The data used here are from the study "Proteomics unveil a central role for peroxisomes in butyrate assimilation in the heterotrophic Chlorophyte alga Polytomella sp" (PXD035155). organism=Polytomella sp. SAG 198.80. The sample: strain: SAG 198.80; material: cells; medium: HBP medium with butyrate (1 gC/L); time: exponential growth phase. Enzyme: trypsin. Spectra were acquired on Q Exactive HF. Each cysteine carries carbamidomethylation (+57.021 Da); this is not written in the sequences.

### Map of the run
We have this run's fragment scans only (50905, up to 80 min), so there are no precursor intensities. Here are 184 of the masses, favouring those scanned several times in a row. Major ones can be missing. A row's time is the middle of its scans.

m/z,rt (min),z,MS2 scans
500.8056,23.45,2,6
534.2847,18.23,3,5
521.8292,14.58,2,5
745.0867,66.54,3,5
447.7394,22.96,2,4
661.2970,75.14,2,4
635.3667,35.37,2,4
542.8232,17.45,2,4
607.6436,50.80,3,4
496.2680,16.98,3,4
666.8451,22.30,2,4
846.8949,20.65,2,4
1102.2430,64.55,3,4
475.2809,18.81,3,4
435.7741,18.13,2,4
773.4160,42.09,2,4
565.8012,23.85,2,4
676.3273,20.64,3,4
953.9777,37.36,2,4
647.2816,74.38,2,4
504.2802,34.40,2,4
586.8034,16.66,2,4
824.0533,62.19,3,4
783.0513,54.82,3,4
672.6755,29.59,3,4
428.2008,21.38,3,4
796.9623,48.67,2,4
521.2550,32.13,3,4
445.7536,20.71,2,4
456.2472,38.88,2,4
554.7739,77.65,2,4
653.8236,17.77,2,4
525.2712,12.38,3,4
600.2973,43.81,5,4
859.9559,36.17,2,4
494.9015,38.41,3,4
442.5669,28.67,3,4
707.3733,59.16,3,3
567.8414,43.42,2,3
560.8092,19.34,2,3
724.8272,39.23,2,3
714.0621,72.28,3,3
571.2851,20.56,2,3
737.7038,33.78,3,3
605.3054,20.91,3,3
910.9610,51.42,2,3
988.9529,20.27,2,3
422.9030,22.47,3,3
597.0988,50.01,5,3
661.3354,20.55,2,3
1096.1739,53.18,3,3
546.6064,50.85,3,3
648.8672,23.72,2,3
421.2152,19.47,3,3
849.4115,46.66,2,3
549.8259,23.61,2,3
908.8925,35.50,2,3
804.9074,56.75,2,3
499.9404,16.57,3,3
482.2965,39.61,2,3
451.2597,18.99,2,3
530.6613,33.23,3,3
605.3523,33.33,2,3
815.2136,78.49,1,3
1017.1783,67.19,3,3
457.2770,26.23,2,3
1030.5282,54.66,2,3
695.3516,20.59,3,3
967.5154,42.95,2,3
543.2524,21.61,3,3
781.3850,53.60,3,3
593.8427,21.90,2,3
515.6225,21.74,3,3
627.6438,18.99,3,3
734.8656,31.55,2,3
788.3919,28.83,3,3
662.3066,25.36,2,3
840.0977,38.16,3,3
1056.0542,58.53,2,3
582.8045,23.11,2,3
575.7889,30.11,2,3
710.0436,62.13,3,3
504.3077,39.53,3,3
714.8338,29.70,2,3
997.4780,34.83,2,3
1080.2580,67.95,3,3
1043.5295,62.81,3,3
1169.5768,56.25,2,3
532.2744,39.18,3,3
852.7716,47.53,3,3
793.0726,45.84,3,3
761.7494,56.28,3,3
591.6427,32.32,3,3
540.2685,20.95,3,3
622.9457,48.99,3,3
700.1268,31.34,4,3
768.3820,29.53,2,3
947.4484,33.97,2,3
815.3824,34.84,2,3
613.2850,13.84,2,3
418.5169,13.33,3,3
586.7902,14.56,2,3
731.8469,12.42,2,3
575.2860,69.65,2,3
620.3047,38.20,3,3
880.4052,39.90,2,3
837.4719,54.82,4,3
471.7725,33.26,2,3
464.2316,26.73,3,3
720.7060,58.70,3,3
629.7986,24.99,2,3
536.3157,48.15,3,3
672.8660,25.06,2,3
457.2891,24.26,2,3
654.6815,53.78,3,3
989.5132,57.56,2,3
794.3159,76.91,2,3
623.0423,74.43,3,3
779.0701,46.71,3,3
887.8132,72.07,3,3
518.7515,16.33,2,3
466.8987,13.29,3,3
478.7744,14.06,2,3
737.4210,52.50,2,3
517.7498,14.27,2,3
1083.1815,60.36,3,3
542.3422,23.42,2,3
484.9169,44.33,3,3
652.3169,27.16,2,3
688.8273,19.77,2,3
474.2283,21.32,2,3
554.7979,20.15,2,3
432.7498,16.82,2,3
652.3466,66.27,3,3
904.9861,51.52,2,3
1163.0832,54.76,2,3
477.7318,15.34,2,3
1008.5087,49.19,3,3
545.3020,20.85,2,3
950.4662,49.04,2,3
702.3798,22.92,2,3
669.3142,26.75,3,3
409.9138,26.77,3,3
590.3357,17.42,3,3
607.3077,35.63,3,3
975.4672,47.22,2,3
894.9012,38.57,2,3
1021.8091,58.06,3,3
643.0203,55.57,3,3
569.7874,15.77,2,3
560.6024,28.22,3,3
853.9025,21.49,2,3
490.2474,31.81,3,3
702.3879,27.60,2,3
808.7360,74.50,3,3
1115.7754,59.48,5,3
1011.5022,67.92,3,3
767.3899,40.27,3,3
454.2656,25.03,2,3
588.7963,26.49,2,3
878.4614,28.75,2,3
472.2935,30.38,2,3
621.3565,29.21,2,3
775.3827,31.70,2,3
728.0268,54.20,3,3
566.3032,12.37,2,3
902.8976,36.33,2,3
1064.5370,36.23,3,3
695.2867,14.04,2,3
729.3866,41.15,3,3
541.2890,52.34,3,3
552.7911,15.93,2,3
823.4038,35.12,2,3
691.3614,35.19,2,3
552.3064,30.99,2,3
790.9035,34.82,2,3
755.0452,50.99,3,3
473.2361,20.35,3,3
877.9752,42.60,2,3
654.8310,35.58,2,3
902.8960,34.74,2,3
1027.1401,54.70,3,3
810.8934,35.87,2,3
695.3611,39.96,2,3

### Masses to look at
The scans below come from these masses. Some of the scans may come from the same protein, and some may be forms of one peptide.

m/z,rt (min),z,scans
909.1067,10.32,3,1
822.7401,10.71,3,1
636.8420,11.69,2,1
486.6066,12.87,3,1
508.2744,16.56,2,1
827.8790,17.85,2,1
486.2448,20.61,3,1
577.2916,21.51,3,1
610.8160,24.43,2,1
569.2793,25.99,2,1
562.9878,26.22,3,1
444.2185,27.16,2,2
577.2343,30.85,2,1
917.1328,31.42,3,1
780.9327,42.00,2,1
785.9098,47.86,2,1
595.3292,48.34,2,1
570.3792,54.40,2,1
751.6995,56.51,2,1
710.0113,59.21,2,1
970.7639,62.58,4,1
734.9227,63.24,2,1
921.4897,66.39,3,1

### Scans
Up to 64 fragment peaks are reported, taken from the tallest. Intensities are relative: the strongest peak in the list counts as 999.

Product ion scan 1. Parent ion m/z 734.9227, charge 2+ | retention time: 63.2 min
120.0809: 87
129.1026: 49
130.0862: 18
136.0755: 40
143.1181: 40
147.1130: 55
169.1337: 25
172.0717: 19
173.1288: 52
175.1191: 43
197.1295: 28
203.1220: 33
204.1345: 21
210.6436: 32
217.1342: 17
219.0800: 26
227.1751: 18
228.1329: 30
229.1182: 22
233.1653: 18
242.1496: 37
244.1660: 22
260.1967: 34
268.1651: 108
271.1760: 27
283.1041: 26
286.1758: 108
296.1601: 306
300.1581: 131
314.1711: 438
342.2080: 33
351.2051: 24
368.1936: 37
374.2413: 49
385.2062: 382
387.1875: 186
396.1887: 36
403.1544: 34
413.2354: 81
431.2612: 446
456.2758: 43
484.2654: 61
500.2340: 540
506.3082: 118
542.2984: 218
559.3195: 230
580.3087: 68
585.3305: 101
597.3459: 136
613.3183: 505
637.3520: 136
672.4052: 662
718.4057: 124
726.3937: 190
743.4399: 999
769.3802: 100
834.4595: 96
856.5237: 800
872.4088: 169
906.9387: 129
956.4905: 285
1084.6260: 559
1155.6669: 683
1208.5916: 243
Matches:
1) (ac)-ASIADLLALQGNIK, confident
From: Protein SDA1 (PPAR00522_LOCUS18756, A0A7S0VHF1, Polytomella parva)
Fragment annotation: y1+ = 147.1130, y2+ = 260.1967, y3+ = 374.2413, y4+ = 431.2612, y5+ = 559.3195, y6+ = 672.4052, y7+ = 743.4399, y8+ = 856.5237, y10+ = 1084.6260, y11+ = 1155.6669, b3+ = 314.1711, b4+ = 385.2062, b5+ = 500.2340, b6+ = 613.3183, b7+ = 726.3937, y1-H2O+ = 129.1026, y1-NH3+ = 130.0862, y5-NH3+ = 542.2984, b3-H2O+ = 296.1601, a3+ = 286.1758, internal-GN = 172.0717, internal-LL = 227.1751, internal-NI = 228.1329, internal-DL = 229.1182, internal-LQ = 242.1496, internal-SIAD = 387.1875, internal-IADL = 413.2354

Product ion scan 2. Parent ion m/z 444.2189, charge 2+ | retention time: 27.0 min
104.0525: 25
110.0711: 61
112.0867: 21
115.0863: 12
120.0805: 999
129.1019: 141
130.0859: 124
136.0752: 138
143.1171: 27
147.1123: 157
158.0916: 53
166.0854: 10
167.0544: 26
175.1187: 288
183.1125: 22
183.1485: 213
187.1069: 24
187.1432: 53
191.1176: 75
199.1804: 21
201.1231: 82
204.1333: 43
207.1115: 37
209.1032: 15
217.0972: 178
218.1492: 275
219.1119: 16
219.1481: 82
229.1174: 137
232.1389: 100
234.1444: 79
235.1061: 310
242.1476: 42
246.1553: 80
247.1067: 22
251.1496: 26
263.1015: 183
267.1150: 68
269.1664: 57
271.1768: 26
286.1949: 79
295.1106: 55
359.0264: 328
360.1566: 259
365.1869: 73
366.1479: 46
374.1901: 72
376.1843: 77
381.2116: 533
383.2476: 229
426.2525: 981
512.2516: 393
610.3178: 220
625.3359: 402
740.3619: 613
Matches:
1) FDFFPSK, possible
From: Nucleosome assembly protein (PPAR00522_LOCUS18731, A0A7S0YPN8, Polytomella parva), if the peptide is right
Fragment annotation: y1+ = 147.1123, y2+ = 234.1444, y5+ = 625.3359, y6+ = 740.3619, b2+ = 263.1015, y1-H2O+ = 129.1019, y1-NH3+ = 130.0859, a2+ = 235.1061, Imm-F = 120.0805

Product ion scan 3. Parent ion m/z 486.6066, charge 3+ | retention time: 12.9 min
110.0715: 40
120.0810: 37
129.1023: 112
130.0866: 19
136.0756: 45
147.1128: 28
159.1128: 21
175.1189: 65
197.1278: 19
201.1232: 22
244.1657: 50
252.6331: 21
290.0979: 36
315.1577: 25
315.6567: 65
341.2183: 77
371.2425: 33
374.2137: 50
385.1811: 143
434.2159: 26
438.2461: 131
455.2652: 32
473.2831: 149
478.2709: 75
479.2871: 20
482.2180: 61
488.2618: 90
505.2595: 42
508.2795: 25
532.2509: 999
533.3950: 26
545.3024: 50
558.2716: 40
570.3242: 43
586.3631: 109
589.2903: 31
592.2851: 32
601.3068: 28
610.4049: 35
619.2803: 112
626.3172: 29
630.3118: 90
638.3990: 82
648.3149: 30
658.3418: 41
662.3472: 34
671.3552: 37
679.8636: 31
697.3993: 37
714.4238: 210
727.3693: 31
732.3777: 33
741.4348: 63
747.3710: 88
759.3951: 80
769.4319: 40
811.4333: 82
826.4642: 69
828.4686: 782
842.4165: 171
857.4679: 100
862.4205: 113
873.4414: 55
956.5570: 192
Matches:
1) VSSDLKNQIVQAR, confident
From: HTH cro/C1-type domain-containing protein (PPAR00522_LOCUS13668, A0A7S0V6A5, Polytomella parva)
Fragment annotation: y1+ = 175.1189, y3+ = 374.2137, y4+ = 473.2831, y5+ = 586.3631, y6+ = 714.4238, y7+ = 828.4686, y8+ = 956.5570, y12++ = 679.8636, y6-NH3+ = 697.3993, y7-NH3+ = 811.4333, y12-NH3++ = 671.3552, b7-NH3+ = 727.3693, a2+ = 159.1128, internal-SSD = 290.0979, internal-QIV = 341.2183

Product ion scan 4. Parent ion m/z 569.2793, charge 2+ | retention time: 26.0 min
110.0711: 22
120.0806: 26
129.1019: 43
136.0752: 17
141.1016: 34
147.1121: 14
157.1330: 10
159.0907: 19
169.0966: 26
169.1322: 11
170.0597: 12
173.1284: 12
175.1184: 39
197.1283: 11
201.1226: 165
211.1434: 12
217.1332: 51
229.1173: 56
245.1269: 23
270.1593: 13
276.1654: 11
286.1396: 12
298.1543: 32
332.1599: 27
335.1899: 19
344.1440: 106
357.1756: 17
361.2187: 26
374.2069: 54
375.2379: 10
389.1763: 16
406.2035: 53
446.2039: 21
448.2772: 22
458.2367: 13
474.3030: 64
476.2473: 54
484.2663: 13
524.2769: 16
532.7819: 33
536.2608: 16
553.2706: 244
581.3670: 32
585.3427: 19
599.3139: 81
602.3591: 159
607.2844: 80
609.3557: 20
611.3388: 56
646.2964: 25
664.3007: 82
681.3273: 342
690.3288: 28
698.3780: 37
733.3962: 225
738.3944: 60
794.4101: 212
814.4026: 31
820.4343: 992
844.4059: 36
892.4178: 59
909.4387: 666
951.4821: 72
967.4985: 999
Matches:
1) DIDLQFSGSR, confident
From: Uncharacterized protein (PPAR00522_LOCUS18841, A0A7S0VHJ8, Polytomella parva)
Fragment annotation: y1+ = 175.1184, y4+ = 406.2035, y5+ = 553.2706, y6+ = 681.3273, y7+ = 794.4101, y8+ = 909.4387, b2+ = 229.1173, b3+ = 344.1440, y4-NH3+ = 389.1763, y6-NH3+ = 664.3007, y6-H2O++ = 332.1599, y8-NH3+ = 892.4178, a2+ = 201.1226, internal-DLQ = 357.1756, internal-LQFS = 476.2473, Imm-F = 120.0806

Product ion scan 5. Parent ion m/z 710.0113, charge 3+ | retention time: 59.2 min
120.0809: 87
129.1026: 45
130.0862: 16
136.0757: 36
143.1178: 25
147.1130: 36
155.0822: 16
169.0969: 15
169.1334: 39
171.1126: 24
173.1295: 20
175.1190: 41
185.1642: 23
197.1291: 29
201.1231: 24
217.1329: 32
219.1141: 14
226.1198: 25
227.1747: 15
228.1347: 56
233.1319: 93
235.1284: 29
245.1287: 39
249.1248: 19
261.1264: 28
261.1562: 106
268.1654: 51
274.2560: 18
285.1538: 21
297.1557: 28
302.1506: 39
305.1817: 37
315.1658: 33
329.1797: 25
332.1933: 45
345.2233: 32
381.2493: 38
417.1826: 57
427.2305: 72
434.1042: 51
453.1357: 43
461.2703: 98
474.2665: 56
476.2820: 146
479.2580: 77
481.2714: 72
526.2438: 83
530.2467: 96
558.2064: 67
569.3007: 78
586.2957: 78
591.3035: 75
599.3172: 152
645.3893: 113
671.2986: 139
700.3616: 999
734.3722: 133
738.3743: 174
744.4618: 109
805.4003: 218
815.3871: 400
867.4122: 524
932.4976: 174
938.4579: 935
Matches:
1) NQDEAIFATSLAEFDSITR, probable
From: Uncharacterized protein (PPAR00522_LOCUS18841, A0A7S0VHJ8, Polytomella parva)
Fragment annotation: y1+ = 175.1190, y4+ = 476.2820, y5+ = 591.3035, y6+ = 738.3743, y7+ = 867.4122, y8+ = 938.4579, b5+ = 558.2064, b6+ = 671.2986, internal-AIF = 332.1933, Imm-F = 120.0809

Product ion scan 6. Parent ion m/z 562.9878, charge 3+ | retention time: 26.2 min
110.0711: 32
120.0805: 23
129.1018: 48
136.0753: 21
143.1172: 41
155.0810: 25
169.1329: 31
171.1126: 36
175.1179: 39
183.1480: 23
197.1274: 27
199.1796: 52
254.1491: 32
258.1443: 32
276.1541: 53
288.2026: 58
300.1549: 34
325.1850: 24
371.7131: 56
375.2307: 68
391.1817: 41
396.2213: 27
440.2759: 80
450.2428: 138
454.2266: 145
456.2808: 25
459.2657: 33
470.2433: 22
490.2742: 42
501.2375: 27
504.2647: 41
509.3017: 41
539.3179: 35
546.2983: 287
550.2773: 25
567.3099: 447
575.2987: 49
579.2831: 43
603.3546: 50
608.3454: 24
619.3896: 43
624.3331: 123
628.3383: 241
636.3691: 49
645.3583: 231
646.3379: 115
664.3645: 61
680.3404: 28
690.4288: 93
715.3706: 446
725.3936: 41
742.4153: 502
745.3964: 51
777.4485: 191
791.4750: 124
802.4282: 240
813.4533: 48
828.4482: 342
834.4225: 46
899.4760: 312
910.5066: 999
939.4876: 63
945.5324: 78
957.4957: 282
Matches: no confident match

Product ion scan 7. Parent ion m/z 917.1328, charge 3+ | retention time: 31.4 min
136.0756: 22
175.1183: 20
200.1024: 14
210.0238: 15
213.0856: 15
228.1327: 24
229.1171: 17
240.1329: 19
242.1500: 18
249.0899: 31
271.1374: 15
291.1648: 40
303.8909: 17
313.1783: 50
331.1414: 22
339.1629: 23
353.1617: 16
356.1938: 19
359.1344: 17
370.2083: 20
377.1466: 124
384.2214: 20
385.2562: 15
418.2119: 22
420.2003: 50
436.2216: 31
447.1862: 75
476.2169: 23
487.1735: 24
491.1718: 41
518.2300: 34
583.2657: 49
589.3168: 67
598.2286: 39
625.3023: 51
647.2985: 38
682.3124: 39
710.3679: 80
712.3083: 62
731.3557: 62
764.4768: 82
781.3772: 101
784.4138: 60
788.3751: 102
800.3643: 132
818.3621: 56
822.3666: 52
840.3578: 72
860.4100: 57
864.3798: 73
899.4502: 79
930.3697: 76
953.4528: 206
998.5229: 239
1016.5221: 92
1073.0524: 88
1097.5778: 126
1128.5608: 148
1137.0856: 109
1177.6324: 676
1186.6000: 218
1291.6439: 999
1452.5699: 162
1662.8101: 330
Matches:
1) M(ox)TQVQLAQAVNEKPQIIQEYESGK at M+1, confident
From: HTH cro/C1-type domain-containing protein (PPAR00522_LOCUS13668, A0A7S0V6A5, Polytomella parva)
Fragment annotation: y3+ = 291.1648, y4+ = 420.2003, y5+ = 583.2657, y6+ = 712.3083, y7+ = 840.3578, y8+ = 953.4528, y11+ = 1291.6439, y12++ = 710.3679, y14+ = 1662.8101, y18++ = 1016.5221, y19++ = 1073.0524, y20++ = 1137.0856, y21++ = 1186.6000, b2+ = 249.0899, b3+ = 377.1466, b4+ = 476.2169, y7-H2O+ = 822.3666, y20-NH3++ = 1128.5608, y21-H2O++ = 1177.6324, b3-H2O+ = 359.1344, internal-AQ = 200.1024, internal-QV = 228.1327, internal-QL = 242.1500, internal-AQA = 271.1374, internal-AQAV = 370.2083, internal-LAQA = 384.2214, Imm-Y = 136.0756

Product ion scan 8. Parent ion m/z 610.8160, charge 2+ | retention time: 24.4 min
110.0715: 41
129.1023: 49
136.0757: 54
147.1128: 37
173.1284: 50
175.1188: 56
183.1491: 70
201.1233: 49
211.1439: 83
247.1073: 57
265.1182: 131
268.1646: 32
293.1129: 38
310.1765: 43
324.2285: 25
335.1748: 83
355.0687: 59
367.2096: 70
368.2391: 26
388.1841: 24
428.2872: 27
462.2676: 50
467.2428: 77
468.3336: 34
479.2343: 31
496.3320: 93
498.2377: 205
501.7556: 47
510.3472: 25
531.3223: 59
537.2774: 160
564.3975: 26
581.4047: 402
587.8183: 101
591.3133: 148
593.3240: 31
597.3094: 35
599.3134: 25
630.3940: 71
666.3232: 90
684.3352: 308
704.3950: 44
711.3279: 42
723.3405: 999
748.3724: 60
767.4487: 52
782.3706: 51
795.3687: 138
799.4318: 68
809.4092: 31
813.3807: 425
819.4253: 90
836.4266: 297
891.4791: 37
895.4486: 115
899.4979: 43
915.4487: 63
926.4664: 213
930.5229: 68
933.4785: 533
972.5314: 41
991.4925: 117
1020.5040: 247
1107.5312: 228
Matches:
1) LSSPIGEGAFSR, confident
From: Protein kinase domain-containing protein (PPAR00522_LOCUS12463, A0A7S0V3Z1, Polytomella parva)
Fragment annotation: y1+ = 175.1188, y5+ = 537.2774, y6+ = 666.3232, y7+ = 723.3405, y8+ = 836.4266, y9+ = 933.4785, y9++ = 467.2428, y10+ = 1020.5040, b2+ = 201.1233, y10-H2O++ = 501.7556, a2+ = 173.1284, internal-PIG = 268.1646

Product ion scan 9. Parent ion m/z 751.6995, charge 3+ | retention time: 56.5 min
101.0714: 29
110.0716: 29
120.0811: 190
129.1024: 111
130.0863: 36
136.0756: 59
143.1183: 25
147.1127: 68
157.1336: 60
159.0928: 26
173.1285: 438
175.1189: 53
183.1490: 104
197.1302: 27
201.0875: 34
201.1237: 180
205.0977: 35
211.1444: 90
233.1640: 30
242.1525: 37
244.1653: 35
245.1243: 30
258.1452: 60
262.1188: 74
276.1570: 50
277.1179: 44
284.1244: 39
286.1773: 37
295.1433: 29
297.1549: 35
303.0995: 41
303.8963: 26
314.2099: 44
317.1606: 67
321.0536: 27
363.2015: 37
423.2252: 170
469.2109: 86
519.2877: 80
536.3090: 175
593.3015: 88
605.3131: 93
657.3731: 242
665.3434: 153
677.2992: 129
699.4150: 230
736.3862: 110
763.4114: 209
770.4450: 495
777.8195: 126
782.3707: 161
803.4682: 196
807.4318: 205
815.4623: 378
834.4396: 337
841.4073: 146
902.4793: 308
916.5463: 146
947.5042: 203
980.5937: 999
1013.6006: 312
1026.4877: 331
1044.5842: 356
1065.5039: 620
Matches:
1) TVFGGMFGNKFEEAAELFEK at M+2, likely
2) TVFGGMFGN(deam)KFEEAAELFEK at M+1, unlikely
From: Uncharacterized protein (PPAR00522_LOCUS18841, A0A7S0VHJ8, Polytomella parva)
Fragment annotation, assuming the first: y1+ = 147.1127, y2+ = 276.1570, y3+ = 423.2252, y4+ = 536.3090, y5+ = 665.3434, y6+ = 736.3862, y7+ = 807.4318, y9+ = 1065.5039, b2+ = 201.1237, y1-H2O+ = 129.1024, y1-NH3+ = 130.0863, y2-H2O+ = 258.1452, y4-NH3+ = 519.2877, a2+ = 173.1285, internal-FGG = 262.1188, Imm-F = 120.0811

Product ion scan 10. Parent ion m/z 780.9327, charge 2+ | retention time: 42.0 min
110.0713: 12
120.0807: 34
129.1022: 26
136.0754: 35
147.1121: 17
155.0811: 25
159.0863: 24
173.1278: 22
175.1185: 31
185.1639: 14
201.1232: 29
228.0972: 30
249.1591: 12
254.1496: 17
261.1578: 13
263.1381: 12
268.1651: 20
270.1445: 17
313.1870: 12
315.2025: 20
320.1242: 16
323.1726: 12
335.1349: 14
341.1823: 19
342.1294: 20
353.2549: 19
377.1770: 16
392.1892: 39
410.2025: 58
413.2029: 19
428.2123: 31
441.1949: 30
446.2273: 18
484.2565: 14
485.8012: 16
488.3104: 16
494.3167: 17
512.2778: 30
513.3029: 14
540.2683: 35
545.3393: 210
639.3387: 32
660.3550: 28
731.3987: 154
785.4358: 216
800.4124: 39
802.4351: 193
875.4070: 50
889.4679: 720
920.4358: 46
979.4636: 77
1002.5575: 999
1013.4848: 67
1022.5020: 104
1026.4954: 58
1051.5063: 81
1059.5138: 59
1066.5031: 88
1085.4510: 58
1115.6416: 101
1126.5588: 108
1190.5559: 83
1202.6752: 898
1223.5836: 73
Matches:
1) ASSISIISAADGSLIR, confident
From: Anaphase-promoting complex subunit 4 WD40 domain-containing protein (PPAR00522_LOCUS9821, A0A7S0YD14, Polytomella parva)
Fragment annotation: y1+ = 175.1185, y4+ = 488.3104, y5+ = 545.3393, y6+ = 660.3550, y7+ = 731.3987, y8+ = 802.4351, y9+ = 889.4679, y10+ = 1002.5575, y11+ = 1115.6416, y12+ = 1202.6752, b5+ = 446.2273, b3-H2O+ = 228.0972, b4-H2O+ = 341.1823, b5-H2O+ = 428.2123, internal-SI-CO = 173.1278, internal-SI = 201.1232

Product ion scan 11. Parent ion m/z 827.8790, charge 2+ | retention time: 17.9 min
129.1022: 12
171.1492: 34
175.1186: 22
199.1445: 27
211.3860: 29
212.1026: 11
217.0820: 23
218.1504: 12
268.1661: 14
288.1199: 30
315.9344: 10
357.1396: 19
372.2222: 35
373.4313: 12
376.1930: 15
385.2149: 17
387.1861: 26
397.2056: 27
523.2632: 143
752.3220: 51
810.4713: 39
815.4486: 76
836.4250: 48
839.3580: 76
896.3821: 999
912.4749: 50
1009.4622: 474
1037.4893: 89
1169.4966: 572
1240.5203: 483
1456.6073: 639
Matches:
1) VVSEACIGSNDFSNR, confident
From: Protein kinase domain-containing protein (PPAR00522_LOCUS12463, A0A7S0V3Z1, Polytomella parva)
Fragment annotation: y1+ = 175.1186, y3+ = 376.1930, y4+ = 523.2632, y6+ = 752.3220, y7+ = 839.3580, y8+ = 896.3821, y9+ = 1009.4622, y10+ = 1169.4966, y11+ = 1240.5203, y13+ = 1456.6073, b2+ = 199.1445, b3-H2O+ = 268.1661, b4-H2O+ = 397.2056, a2+ = 171.1492, internal-SE = 217.0820, internal-SEA = 288.1199, internal-VSEA = 387.1861

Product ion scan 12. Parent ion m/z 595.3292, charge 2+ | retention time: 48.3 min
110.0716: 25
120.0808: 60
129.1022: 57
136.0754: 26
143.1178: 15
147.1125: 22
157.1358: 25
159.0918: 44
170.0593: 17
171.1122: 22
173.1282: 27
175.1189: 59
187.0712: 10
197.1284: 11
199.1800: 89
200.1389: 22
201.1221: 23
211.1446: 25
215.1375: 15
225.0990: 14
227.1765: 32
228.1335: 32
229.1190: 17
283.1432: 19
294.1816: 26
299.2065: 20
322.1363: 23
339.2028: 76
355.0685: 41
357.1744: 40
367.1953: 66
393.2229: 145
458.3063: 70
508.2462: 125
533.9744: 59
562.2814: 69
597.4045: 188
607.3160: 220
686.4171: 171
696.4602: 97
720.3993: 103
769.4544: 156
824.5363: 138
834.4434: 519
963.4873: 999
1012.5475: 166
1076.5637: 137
Matches:
1) LLENLVDAFR, confident
From: Uncharacterized protein (PPAR00522_LOCUS18841, A0A7S0VHJ8, Polytomella parva)
Fragment annotation: y1+ = 175.1189, y3+ = 393.2229, y4+ = 508.2462, y5+ = 607.3160, y6+ = 720.3993, y7+ = 834.4434, y8+ = 963.4873, y9+ = 1076.5637, b2+ = 227.1765, a2+ = 199.1800, internal-DA = 187.0712, internal-NL-CO = 200.1389, internal-NL = 228.1335, internal-LEN = 357.1744, Imm-F = 120.0808

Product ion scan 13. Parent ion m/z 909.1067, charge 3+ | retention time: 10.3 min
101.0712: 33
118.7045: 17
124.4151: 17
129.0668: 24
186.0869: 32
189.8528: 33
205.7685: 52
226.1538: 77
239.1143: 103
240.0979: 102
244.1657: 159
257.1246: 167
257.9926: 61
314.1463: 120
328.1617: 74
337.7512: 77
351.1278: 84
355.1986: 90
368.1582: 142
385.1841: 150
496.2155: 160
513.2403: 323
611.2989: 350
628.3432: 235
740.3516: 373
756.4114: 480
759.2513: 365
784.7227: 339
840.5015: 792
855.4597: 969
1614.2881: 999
Matches:
1) NAQQASQQQSASQQQQQVQQQQPK at M+1, probable
From: Uncharacterized protein (PPAR00522_LOCUS6737, A0A7S0UVJ7, Polytomella parva)
Fragment annotation: y2+ = 244.1657, y5+ = 628.3432, y6+ = 756.4114, y7+ = 855.4597, b2+ = 186.0869, b3+ = 314.1463, b5+ = 513.2403, y2-H2O+ = 226.1538, y3-NH3+ = 355.1986, b5-NH3+ = 496.2155, internal-AQQ = 328.1617, internal-QQQ = 385.1841, Imm-Q = 101.0712

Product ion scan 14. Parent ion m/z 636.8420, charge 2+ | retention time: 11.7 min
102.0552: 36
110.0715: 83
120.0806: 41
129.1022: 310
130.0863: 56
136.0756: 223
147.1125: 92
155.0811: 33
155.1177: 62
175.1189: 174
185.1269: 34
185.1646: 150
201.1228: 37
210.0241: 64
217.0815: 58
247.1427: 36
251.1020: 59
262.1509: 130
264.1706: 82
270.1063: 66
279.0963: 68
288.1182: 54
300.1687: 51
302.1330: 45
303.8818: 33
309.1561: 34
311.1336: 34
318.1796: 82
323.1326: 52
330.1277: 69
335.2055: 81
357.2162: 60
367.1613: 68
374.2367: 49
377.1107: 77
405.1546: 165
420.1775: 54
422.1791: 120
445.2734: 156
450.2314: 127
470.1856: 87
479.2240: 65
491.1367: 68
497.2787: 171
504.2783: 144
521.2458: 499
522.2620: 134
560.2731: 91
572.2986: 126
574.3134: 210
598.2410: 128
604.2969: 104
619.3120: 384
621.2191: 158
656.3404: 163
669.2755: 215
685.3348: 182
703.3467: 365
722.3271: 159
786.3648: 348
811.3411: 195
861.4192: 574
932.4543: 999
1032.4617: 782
Matches:
1) LVQASAEEAQVK, confident
From: Uncharacterized protein (PPAR00522_LOCUS6785, A0A7S0UZK1, Polytomella parva)
Fragment annotation: y1+ = 147.1125, y3+ = 374.2367, y4+ = 445.2734, y5+ = 574.3134, y6+ = 703.3467, y8+ = 861.4192, y9+ = 932.4543, y1-H2O+ = 129.1022, y1-NH3+ = 130.0863, y3-NH3+ = 357.2162, y6-H2O+ = 685.3348, a2+ = 185.1646, internal-SAE-H2O = 270.1063, internal-SAE = 288.1182, internal-AEE = 330.1277, Imm-E = 102.0552

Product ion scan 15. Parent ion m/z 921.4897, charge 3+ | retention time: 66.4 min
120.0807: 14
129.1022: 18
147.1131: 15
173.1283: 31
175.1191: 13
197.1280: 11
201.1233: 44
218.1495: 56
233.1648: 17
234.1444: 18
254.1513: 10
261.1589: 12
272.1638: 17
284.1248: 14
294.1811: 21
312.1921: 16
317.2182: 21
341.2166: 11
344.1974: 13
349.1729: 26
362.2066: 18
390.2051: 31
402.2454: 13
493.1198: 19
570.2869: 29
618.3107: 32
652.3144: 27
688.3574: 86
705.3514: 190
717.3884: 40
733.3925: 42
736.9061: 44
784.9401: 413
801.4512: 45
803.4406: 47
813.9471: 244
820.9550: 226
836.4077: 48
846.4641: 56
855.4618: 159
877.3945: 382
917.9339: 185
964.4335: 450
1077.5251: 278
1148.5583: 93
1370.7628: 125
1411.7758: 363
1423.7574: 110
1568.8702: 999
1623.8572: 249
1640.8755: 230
Matches:
1) LFEPFVTSGVLPTLLALSGDSSEQVR, probable
From: TOG domain-containing protein (PPAR00522_LOCUS4148, A0A7S0US41, Polytomella parva)
Fragment annotation: y1+ = 175.1191, y3+ = 402.2454, y5+ = 618.3107, y6+ = 705.3514, y8+ = 877.3945, y9+ = 964.4335, y10+ = 1077.5251, y11+ = 1148.5583, b2+ = 261.1589, b3+ = 390.2051, b6+ = 733.3925, b13-H2O+ = 1370.7628, a2+ = 233.1648, a3+ = 362.2066, internal-LPT-H2O = 294.1811, internal-LPT = 312.1921, internal-PFV = 344.1974, Imm-F = 120.0807

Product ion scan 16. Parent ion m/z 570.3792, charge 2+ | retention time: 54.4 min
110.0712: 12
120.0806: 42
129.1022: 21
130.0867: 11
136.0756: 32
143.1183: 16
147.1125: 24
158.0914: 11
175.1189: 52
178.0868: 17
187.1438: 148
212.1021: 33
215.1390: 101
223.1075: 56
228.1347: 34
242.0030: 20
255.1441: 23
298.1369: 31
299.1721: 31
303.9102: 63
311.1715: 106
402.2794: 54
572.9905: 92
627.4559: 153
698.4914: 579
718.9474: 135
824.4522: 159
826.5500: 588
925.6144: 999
Matches:
1) TLVQALILLR, confident
From: Protein SDA1 (PPAR00522_LOCUS18756, A0A7S0VHF1, Polytomella parva)
Fragment annotation: y1+ = 175.1189, y5+ = 627.4559, y6+ = 698.4914, y7+ = 826.5500, y8+ = 925.6144, b2+ = 215.1390, y1-NH3+ = 158.0914, a2+ = 187.1438, internal-VQ = 228.1347, internal-VQA = 299.1721

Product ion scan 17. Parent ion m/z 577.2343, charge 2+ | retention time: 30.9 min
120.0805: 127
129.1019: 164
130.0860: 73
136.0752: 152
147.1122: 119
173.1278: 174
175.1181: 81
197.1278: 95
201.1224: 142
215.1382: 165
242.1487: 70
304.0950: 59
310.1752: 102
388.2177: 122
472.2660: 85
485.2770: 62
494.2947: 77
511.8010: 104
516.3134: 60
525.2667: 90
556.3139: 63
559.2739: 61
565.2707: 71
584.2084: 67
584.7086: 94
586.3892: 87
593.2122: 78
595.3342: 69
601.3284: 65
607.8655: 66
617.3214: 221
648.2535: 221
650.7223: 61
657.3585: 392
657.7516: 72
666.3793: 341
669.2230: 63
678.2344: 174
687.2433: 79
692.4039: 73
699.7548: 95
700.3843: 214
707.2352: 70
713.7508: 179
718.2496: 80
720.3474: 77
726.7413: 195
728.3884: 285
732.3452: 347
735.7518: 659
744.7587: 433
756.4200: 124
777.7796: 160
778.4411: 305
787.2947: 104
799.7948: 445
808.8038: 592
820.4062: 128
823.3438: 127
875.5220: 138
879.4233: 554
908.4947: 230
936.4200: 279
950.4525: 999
Matches: none found

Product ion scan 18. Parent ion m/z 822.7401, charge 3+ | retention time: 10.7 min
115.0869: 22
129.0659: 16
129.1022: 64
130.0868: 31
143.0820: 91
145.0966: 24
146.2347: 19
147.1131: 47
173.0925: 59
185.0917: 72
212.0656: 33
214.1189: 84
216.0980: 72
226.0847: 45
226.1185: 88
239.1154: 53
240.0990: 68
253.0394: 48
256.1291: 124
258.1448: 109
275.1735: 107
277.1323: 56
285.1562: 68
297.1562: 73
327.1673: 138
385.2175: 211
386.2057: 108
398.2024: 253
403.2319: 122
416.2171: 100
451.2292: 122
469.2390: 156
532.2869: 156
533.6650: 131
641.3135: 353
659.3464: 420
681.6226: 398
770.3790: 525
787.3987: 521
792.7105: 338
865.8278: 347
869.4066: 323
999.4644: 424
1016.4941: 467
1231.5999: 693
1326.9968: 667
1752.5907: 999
Matches:
1) AAATTATATATTTTTNTQQQQQQK, probable
From: TOG domain-containing protein (PPAR00522_LOCUS4148, A0A7S0US41, Polytomella parva)
Fragment annotation: y1+ = 147.1131, y2+ = 275.1735, y3+ = 403.2319, y6+ = 787.3987, y8+ = 1016.4941, y10+ = 1231.5999, b2+ = 143.0820, b3+ = 214.1189, b5+ = 416.2171, b8+ = 659.3464, y1-H2O+ = 129.1022, y1-NH3+ = 130.0868, y2-NH3+ = 258.1448, y3-H2O+ = 385.2175, y3-NH3+ = 386.2057, y6-NH3+ = 770.3790, b4-H2O+ = 297.1562, b5-H2O+ = 398.2024, b6-H2O+ = 469.2390, b8-H2O+ = 641.3135, a2+ = 115.0869, internal-AT-CO = 145.0966, internal-AT = 173.0925, internal-TN = 216.0980

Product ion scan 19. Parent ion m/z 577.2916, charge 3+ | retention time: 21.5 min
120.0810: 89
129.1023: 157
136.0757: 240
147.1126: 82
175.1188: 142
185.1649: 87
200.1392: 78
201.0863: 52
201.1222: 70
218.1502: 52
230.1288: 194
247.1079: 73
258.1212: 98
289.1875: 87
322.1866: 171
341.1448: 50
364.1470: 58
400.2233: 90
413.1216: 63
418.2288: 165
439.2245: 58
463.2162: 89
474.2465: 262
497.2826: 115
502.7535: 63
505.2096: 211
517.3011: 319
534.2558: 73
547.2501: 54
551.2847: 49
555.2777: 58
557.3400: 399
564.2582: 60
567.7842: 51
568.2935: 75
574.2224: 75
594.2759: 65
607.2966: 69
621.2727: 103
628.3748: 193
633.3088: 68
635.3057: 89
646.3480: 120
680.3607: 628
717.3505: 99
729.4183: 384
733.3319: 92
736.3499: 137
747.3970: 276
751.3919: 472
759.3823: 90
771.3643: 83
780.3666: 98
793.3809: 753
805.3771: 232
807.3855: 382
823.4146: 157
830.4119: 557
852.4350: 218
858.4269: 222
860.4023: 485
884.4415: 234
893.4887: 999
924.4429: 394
Matches:
1) LDSKYEAATAYVEAAK, confident
From: Uncharacterized protein (PPAR00522_LOCUS18841, A0A7S0VHJ8, Polytomella parva)
Fragment annotation: y1+ = 147.1126, y2+ = 218.1502, y3+ = 289.1875, y4+ = 418.2288, y5+ = 517.3011, y6+ = 680.3607, y7+ = 751.3919, y8+ = 852.4350, b5+ = 607.2966, b6+ = 736.3499, b7+ = 807.3855, y1-H2O+ = 129.1023, y2-H2O+ = 200.1392, y4-H2O+ = 400.2233, y12-NH3++ = 635.3057, b8-H2O+ = 860.4023, a2+ = 201.1222, internal-YEA = 364.1470, internal-AYVE = 463.2162, Imm-Y = 136.0757

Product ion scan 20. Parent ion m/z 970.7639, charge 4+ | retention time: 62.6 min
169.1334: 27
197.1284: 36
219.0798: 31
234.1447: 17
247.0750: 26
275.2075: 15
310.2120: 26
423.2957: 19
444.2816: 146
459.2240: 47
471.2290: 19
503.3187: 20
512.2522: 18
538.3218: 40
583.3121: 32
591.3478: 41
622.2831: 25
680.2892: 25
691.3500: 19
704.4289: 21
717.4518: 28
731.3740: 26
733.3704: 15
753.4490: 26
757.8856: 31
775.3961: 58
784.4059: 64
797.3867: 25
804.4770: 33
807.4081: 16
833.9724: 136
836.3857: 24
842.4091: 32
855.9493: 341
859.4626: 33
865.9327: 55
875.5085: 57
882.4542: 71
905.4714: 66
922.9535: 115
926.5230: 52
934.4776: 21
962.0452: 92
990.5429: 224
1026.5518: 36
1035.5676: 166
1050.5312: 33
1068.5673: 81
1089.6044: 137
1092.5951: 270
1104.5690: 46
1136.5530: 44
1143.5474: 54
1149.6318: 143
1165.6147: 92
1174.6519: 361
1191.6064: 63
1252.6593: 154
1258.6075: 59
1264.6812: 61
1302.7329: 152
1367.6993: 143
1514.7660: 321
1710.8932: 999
Matches:
1) LLPVLLDSKPWEVSSEYNVPVFDYVDASTILDKK, probable
From: Uncharacterized protein (PPAR00522_LOCUS13724, A0A7S0V3E9, Polytomella parva)
Fragment annotation: y2+ = 275.2075, y4+ = 503.3187, y6+ = 717.4518, y7+ = 804.4770, y8+ = 875.5085, y9+ = 990.5429, y10+ = 1089.6044, y11+ = 1252.6593, y12+ = 1367.6993, y13+ = 1514.7660, y13++ = 757.8856, y15+ = 1710.8932, y15++ = 855.9493, y16++ = 905.4714, y21+++ = 797.3867, b4+ = 423.2957, y20-NH3++ = 1143.5474, b21-H2O++ = 1174.6519, internal-PV-CO = 169.1334, internal-PV = 197.1284, internal-LPV = 310.2120, internal-PVFD = 459.2240, internal-PVLLD = 538.3218, internal-PVFDY = 622.2831

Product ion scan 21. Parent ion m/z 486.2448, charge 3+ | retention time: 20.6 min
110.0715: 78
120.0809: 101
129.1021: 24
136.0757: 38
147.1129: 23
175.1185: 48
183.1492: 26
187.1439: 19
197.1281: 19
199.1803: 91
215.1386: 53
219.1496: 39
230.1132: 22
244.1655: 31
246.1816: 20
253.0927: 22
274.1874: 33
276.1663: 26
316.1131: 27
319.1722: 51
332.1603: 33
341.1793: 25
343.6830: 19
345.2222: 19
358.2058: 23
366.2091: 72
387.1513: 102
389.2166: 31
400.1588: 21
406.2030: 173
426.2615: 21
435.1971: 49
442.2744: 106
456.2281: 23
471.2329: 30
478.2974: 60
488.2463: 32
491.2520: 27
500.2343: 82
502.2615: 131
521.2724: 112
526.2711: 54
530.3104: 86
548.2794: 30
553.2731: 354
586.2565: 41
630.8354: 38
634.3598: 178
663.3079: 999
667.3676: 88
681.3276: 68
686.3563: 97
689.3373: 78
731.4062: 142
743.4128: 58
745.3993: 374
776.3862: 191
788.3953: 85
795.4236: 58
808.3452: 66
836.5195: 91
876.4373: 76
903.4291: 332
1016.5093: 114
Compared with scan 4, this peptide measures about 319.17 Da heavier. Recurring here: scan 4's y1+, y4+, y5+ and y6+. Shifted by that mass: scan 4's b2+ to 548.2794 (b4+ here), b3+ to 663.3079 (b5+ here).
Matches:
1) YRDIDLQFSGSR, confident
From: Uncharacterized protein (PPAR00522_LOCUS18841, A0A7S0VHJ8, Polytomella parva)
Fragment annotation: y1+ = 175.1185, y3+ = 319.1722, y4+ = 406.2030, y5+ = 553.2731, y6+ = 681.3276, b3+ = 435.1971, b4+ = 548.2794, b5+ = 663.3079, b5++ = 332.1603, b6+ = 776.3862, b8++ = 526.2711, internal-LQF = 389.2166, Imm-F = 120.0809, Imm-Y = 136.0757

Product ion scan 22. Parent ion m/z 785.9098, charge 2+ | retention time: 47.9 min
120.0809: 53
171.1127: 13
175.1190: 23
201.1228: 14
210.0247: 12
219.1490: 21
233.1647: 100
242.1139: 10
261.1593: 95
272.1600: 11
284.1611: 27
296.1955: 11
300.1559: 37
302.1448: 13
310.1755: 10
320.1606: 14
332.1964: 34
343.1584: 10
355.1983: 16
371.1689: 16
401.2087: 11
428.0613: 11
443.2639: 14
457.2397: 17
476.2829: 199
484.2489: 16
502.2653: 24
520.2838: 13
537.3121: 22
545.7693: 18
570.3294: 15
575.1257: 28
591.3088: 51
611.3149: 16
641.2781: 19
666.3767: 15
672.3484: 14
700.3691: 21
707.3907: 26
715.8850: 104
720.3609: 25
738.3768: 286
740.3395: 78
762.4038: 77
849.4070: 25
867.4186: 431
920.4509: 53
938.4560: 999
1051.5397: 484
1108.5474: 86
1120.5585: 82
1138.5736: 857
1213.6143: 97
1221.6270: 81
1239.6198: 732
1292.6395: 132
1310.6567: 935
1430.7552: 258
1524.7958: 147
Compared with scan 5, this peptide measures about 557.21 Da lighter. Shared peaks include scan 5's y1+, y4+, y5+, y6+, y7+ and y8+.
Matches:
1) IFATSLAEFDSITR, confident
From: Uncharacterized protein (PPAR00522_LOCUS18841, A0A7S0VHJ8, Polytomella parva)
Fragment annotation: y1+ = 175.1190, y4+ = 476.2829, y5+ = 591.3088, y6+ = 738.3768, y7+ = 867.4186, y8+ = 938.4560, y9+ = 1051.5397, y10+ = 1138.5736, y11+ = 1239.6198, y12+ = 1310.6567, b2+ = 261.1593, b3+ = 332.1964, y6-H2O+ = 720.3609, y7-H2O+ = 849.4070, y8-H2O+ = 920.4509, y10-H2O+ = 1120.5585, y12-H2O+ = 1292.6395, b5-H2O+ = 502.2653, a2+ = 233.1647, internal-SL = 201.1228, internal-SLA = 272.1600, internal-FAT = 320.1606, Imm-F = 120.0809

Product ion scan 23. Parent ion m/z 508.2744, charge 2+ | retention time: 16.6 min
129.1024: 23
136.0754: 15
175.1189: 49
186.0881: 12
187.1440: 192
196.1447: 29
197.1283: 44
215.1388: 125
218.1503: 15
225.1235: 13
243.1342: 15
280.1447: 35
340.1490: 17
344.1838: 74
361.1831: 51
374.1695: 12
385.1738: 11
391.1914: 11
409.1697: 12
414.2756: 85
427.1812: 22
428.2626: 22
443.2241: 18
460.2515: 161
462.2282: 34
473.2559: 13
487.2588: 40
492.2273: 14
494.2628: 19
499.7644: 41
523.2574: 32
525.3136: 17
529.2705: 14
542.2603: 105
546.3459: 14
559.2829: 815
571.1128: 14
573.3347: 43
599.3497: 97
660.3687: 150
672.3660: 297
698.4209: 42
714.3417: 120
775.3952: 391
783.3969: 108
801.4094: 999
Matches:
1) TLELPASER, confident
From: Uncharacterized protein (PPAR00522_LOCUS401, A0A7S0UJE5, Polytomella parva)
Fragment annotation: y1+ = 175.1189, y3+ = 391.1914, y4+ = 462.2282, y5+ = 559.2829, y5++ = 280.1447, y6+ = 672.3660, y7+ = 801.4094, b2+ = 215.1388, b3+ = 344.1838, y3-NH3+ = 374.1695, y5-NH3+ = 542.2603, y7-H2O+ = 783.3969, b2-H2O+ = 197.1283, a2+ = 187.1440, p-NH3++ = 499.7644, internal-LE-H2O = 225.1235, internal-LE = 243.1342, internal-PASE = 385.1738

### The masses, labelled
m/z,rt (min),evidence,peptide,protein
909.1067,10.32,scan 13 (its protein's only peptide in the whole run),NAQQASQQQSASQQQQQVQQQQPK at M+1,Uncharacterized protein (A0A7S0UVJ7) (rests on one peptide)
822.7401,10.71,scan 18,AAATTATATATTTTTNTQQQQQQK,TOG domain-containing protein (A0A7S0US41)
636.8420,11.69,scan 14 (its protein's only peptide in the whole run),LVQASAEEAQVK,Uncharacterized protein (A0A7S0UZK1) (rests on one peptide)
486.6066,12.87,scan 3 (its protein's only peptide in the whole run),VSSDLKNQIVQAR,HTH cro/C1-type domain-containing protein (A0A7S0V6A5) (rests on one peptide)
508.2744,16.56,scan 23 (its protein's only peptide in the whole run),TLELPASER,Uncharacterized protein (A0A7S0UJE5) (rests on one peptide)
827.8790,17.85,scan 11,VVSEACIGSNDFSNR,Protein kinase domain-containing protein (A0A7S0V3Z1)
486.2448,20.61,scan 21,YRDIDLQFSGSR,Uncharacterized protein (A0A7S0VHJ8)
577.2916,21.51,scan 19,LDSKYEAATAYVEAAK,Uncharacterized protein (A0A7S0VHJ8)
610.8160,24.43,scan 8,LSSPIGEGAFSR,Protein kinase domain-containing protein (A0A7S0V3Z1)
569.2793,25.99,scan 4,DIDLQFSGSR,Uncharacterized protein (A0A7S0VHJ8)
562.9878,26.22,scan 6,not assigned,-
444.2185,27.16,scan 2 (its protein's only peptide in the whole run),FDFFPSK (only a guess),"Nucleosome assembly protein (A0A7S0YPN8), if the peptide is right (rests on one peptide)"
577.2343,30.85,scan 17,not assigned,-
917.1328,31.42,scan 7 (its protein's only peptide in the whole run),M(ox)TQVQLAQAVNEKPQIIQEYESGK at M+1,HTH cro/C1-type domain-containing protein (A0A7S0V6A5) (rests on one peptide)
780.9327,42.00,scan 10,ASSISIISAADGSLIR,Anaphase-promoting complex subunit 4 WD40 domain-containing protein (A0A7S0YD14)
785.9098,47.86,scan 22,IFATSLAEFDSITR,Uncharacterized protein (A0A7S0VHJ8)
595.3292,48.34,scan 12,LLENLVDAFR,Uncharacterized protein (A0A7S0VHJ8)
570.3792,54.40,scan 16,TLVQALILLR,Protein SDA1 (A0A7S0VHF1)
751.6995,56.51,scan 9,TVFGGMFGNKFEEAAELFEK at M+2 (uncertain),Uncharacterized protein (A0A7S0VHJ8)
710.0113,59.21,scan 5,NQDEAIFATSLAEFDSITR,Uncharacterized protein (A0A7S0VHJ8)
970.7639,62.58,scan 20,LLPVLLDSKPWEVSSEYNVPVFDYVDASTILDKK,Uncharacterized protein (A0A7S0V3E9)
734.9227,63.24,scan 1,(ac)-ASIADLLALQGNIK,Protein SDA1 (A0A7S0VHF1)
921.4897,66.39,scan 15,LFEPFVTSGVLPTLLALSGDSSEQVR,TOG domain-containing protein (A0A7S0US41)

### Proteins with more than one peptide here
- Scans 1 and 16: 2 peptides of Protein SDA1 (PPAR00522_LOCUS18756, A0A7S0VHF1, Polytomella parva). These scans cover residues 2-15 and 93-102 of its 176 residues.
- Scans 3 and 7: 2 peptides of HTH cro/C1-type domain-containing protein (PPAR00522_LOCUS13668, A0A7S0V6A5, Polytomella parva). These scans cover residues 75-87 and 92-115 of its 136 residues.
- Scans 4, 5, 9, 12, 19, 21 and 22: 7 peptides of Uncharacterized protein (PPAR00522_LOCUS18841, A0A7S0VHJ8, Polytomella parva). These scans cover residues 21-40, 68-83, 221-232 and 236-264 of its 299 residues.
- Scans 8 and 11: 2 peptides of Protein kinase domain-containing protein (PPAR00522_LOCUS12463, A0A7S0V3Z1, Polytomella parva). These scans cover residues 95-106 and 278-292 of its 352 residues.
- Scans 15 and 18: 2 peptides of TOG domain-containing protein (PPAR00522_LOCUS4148, A0A7S0US41, Polytomella parva). These scans cover residues 163-186 and 339-364 of its 629 residues.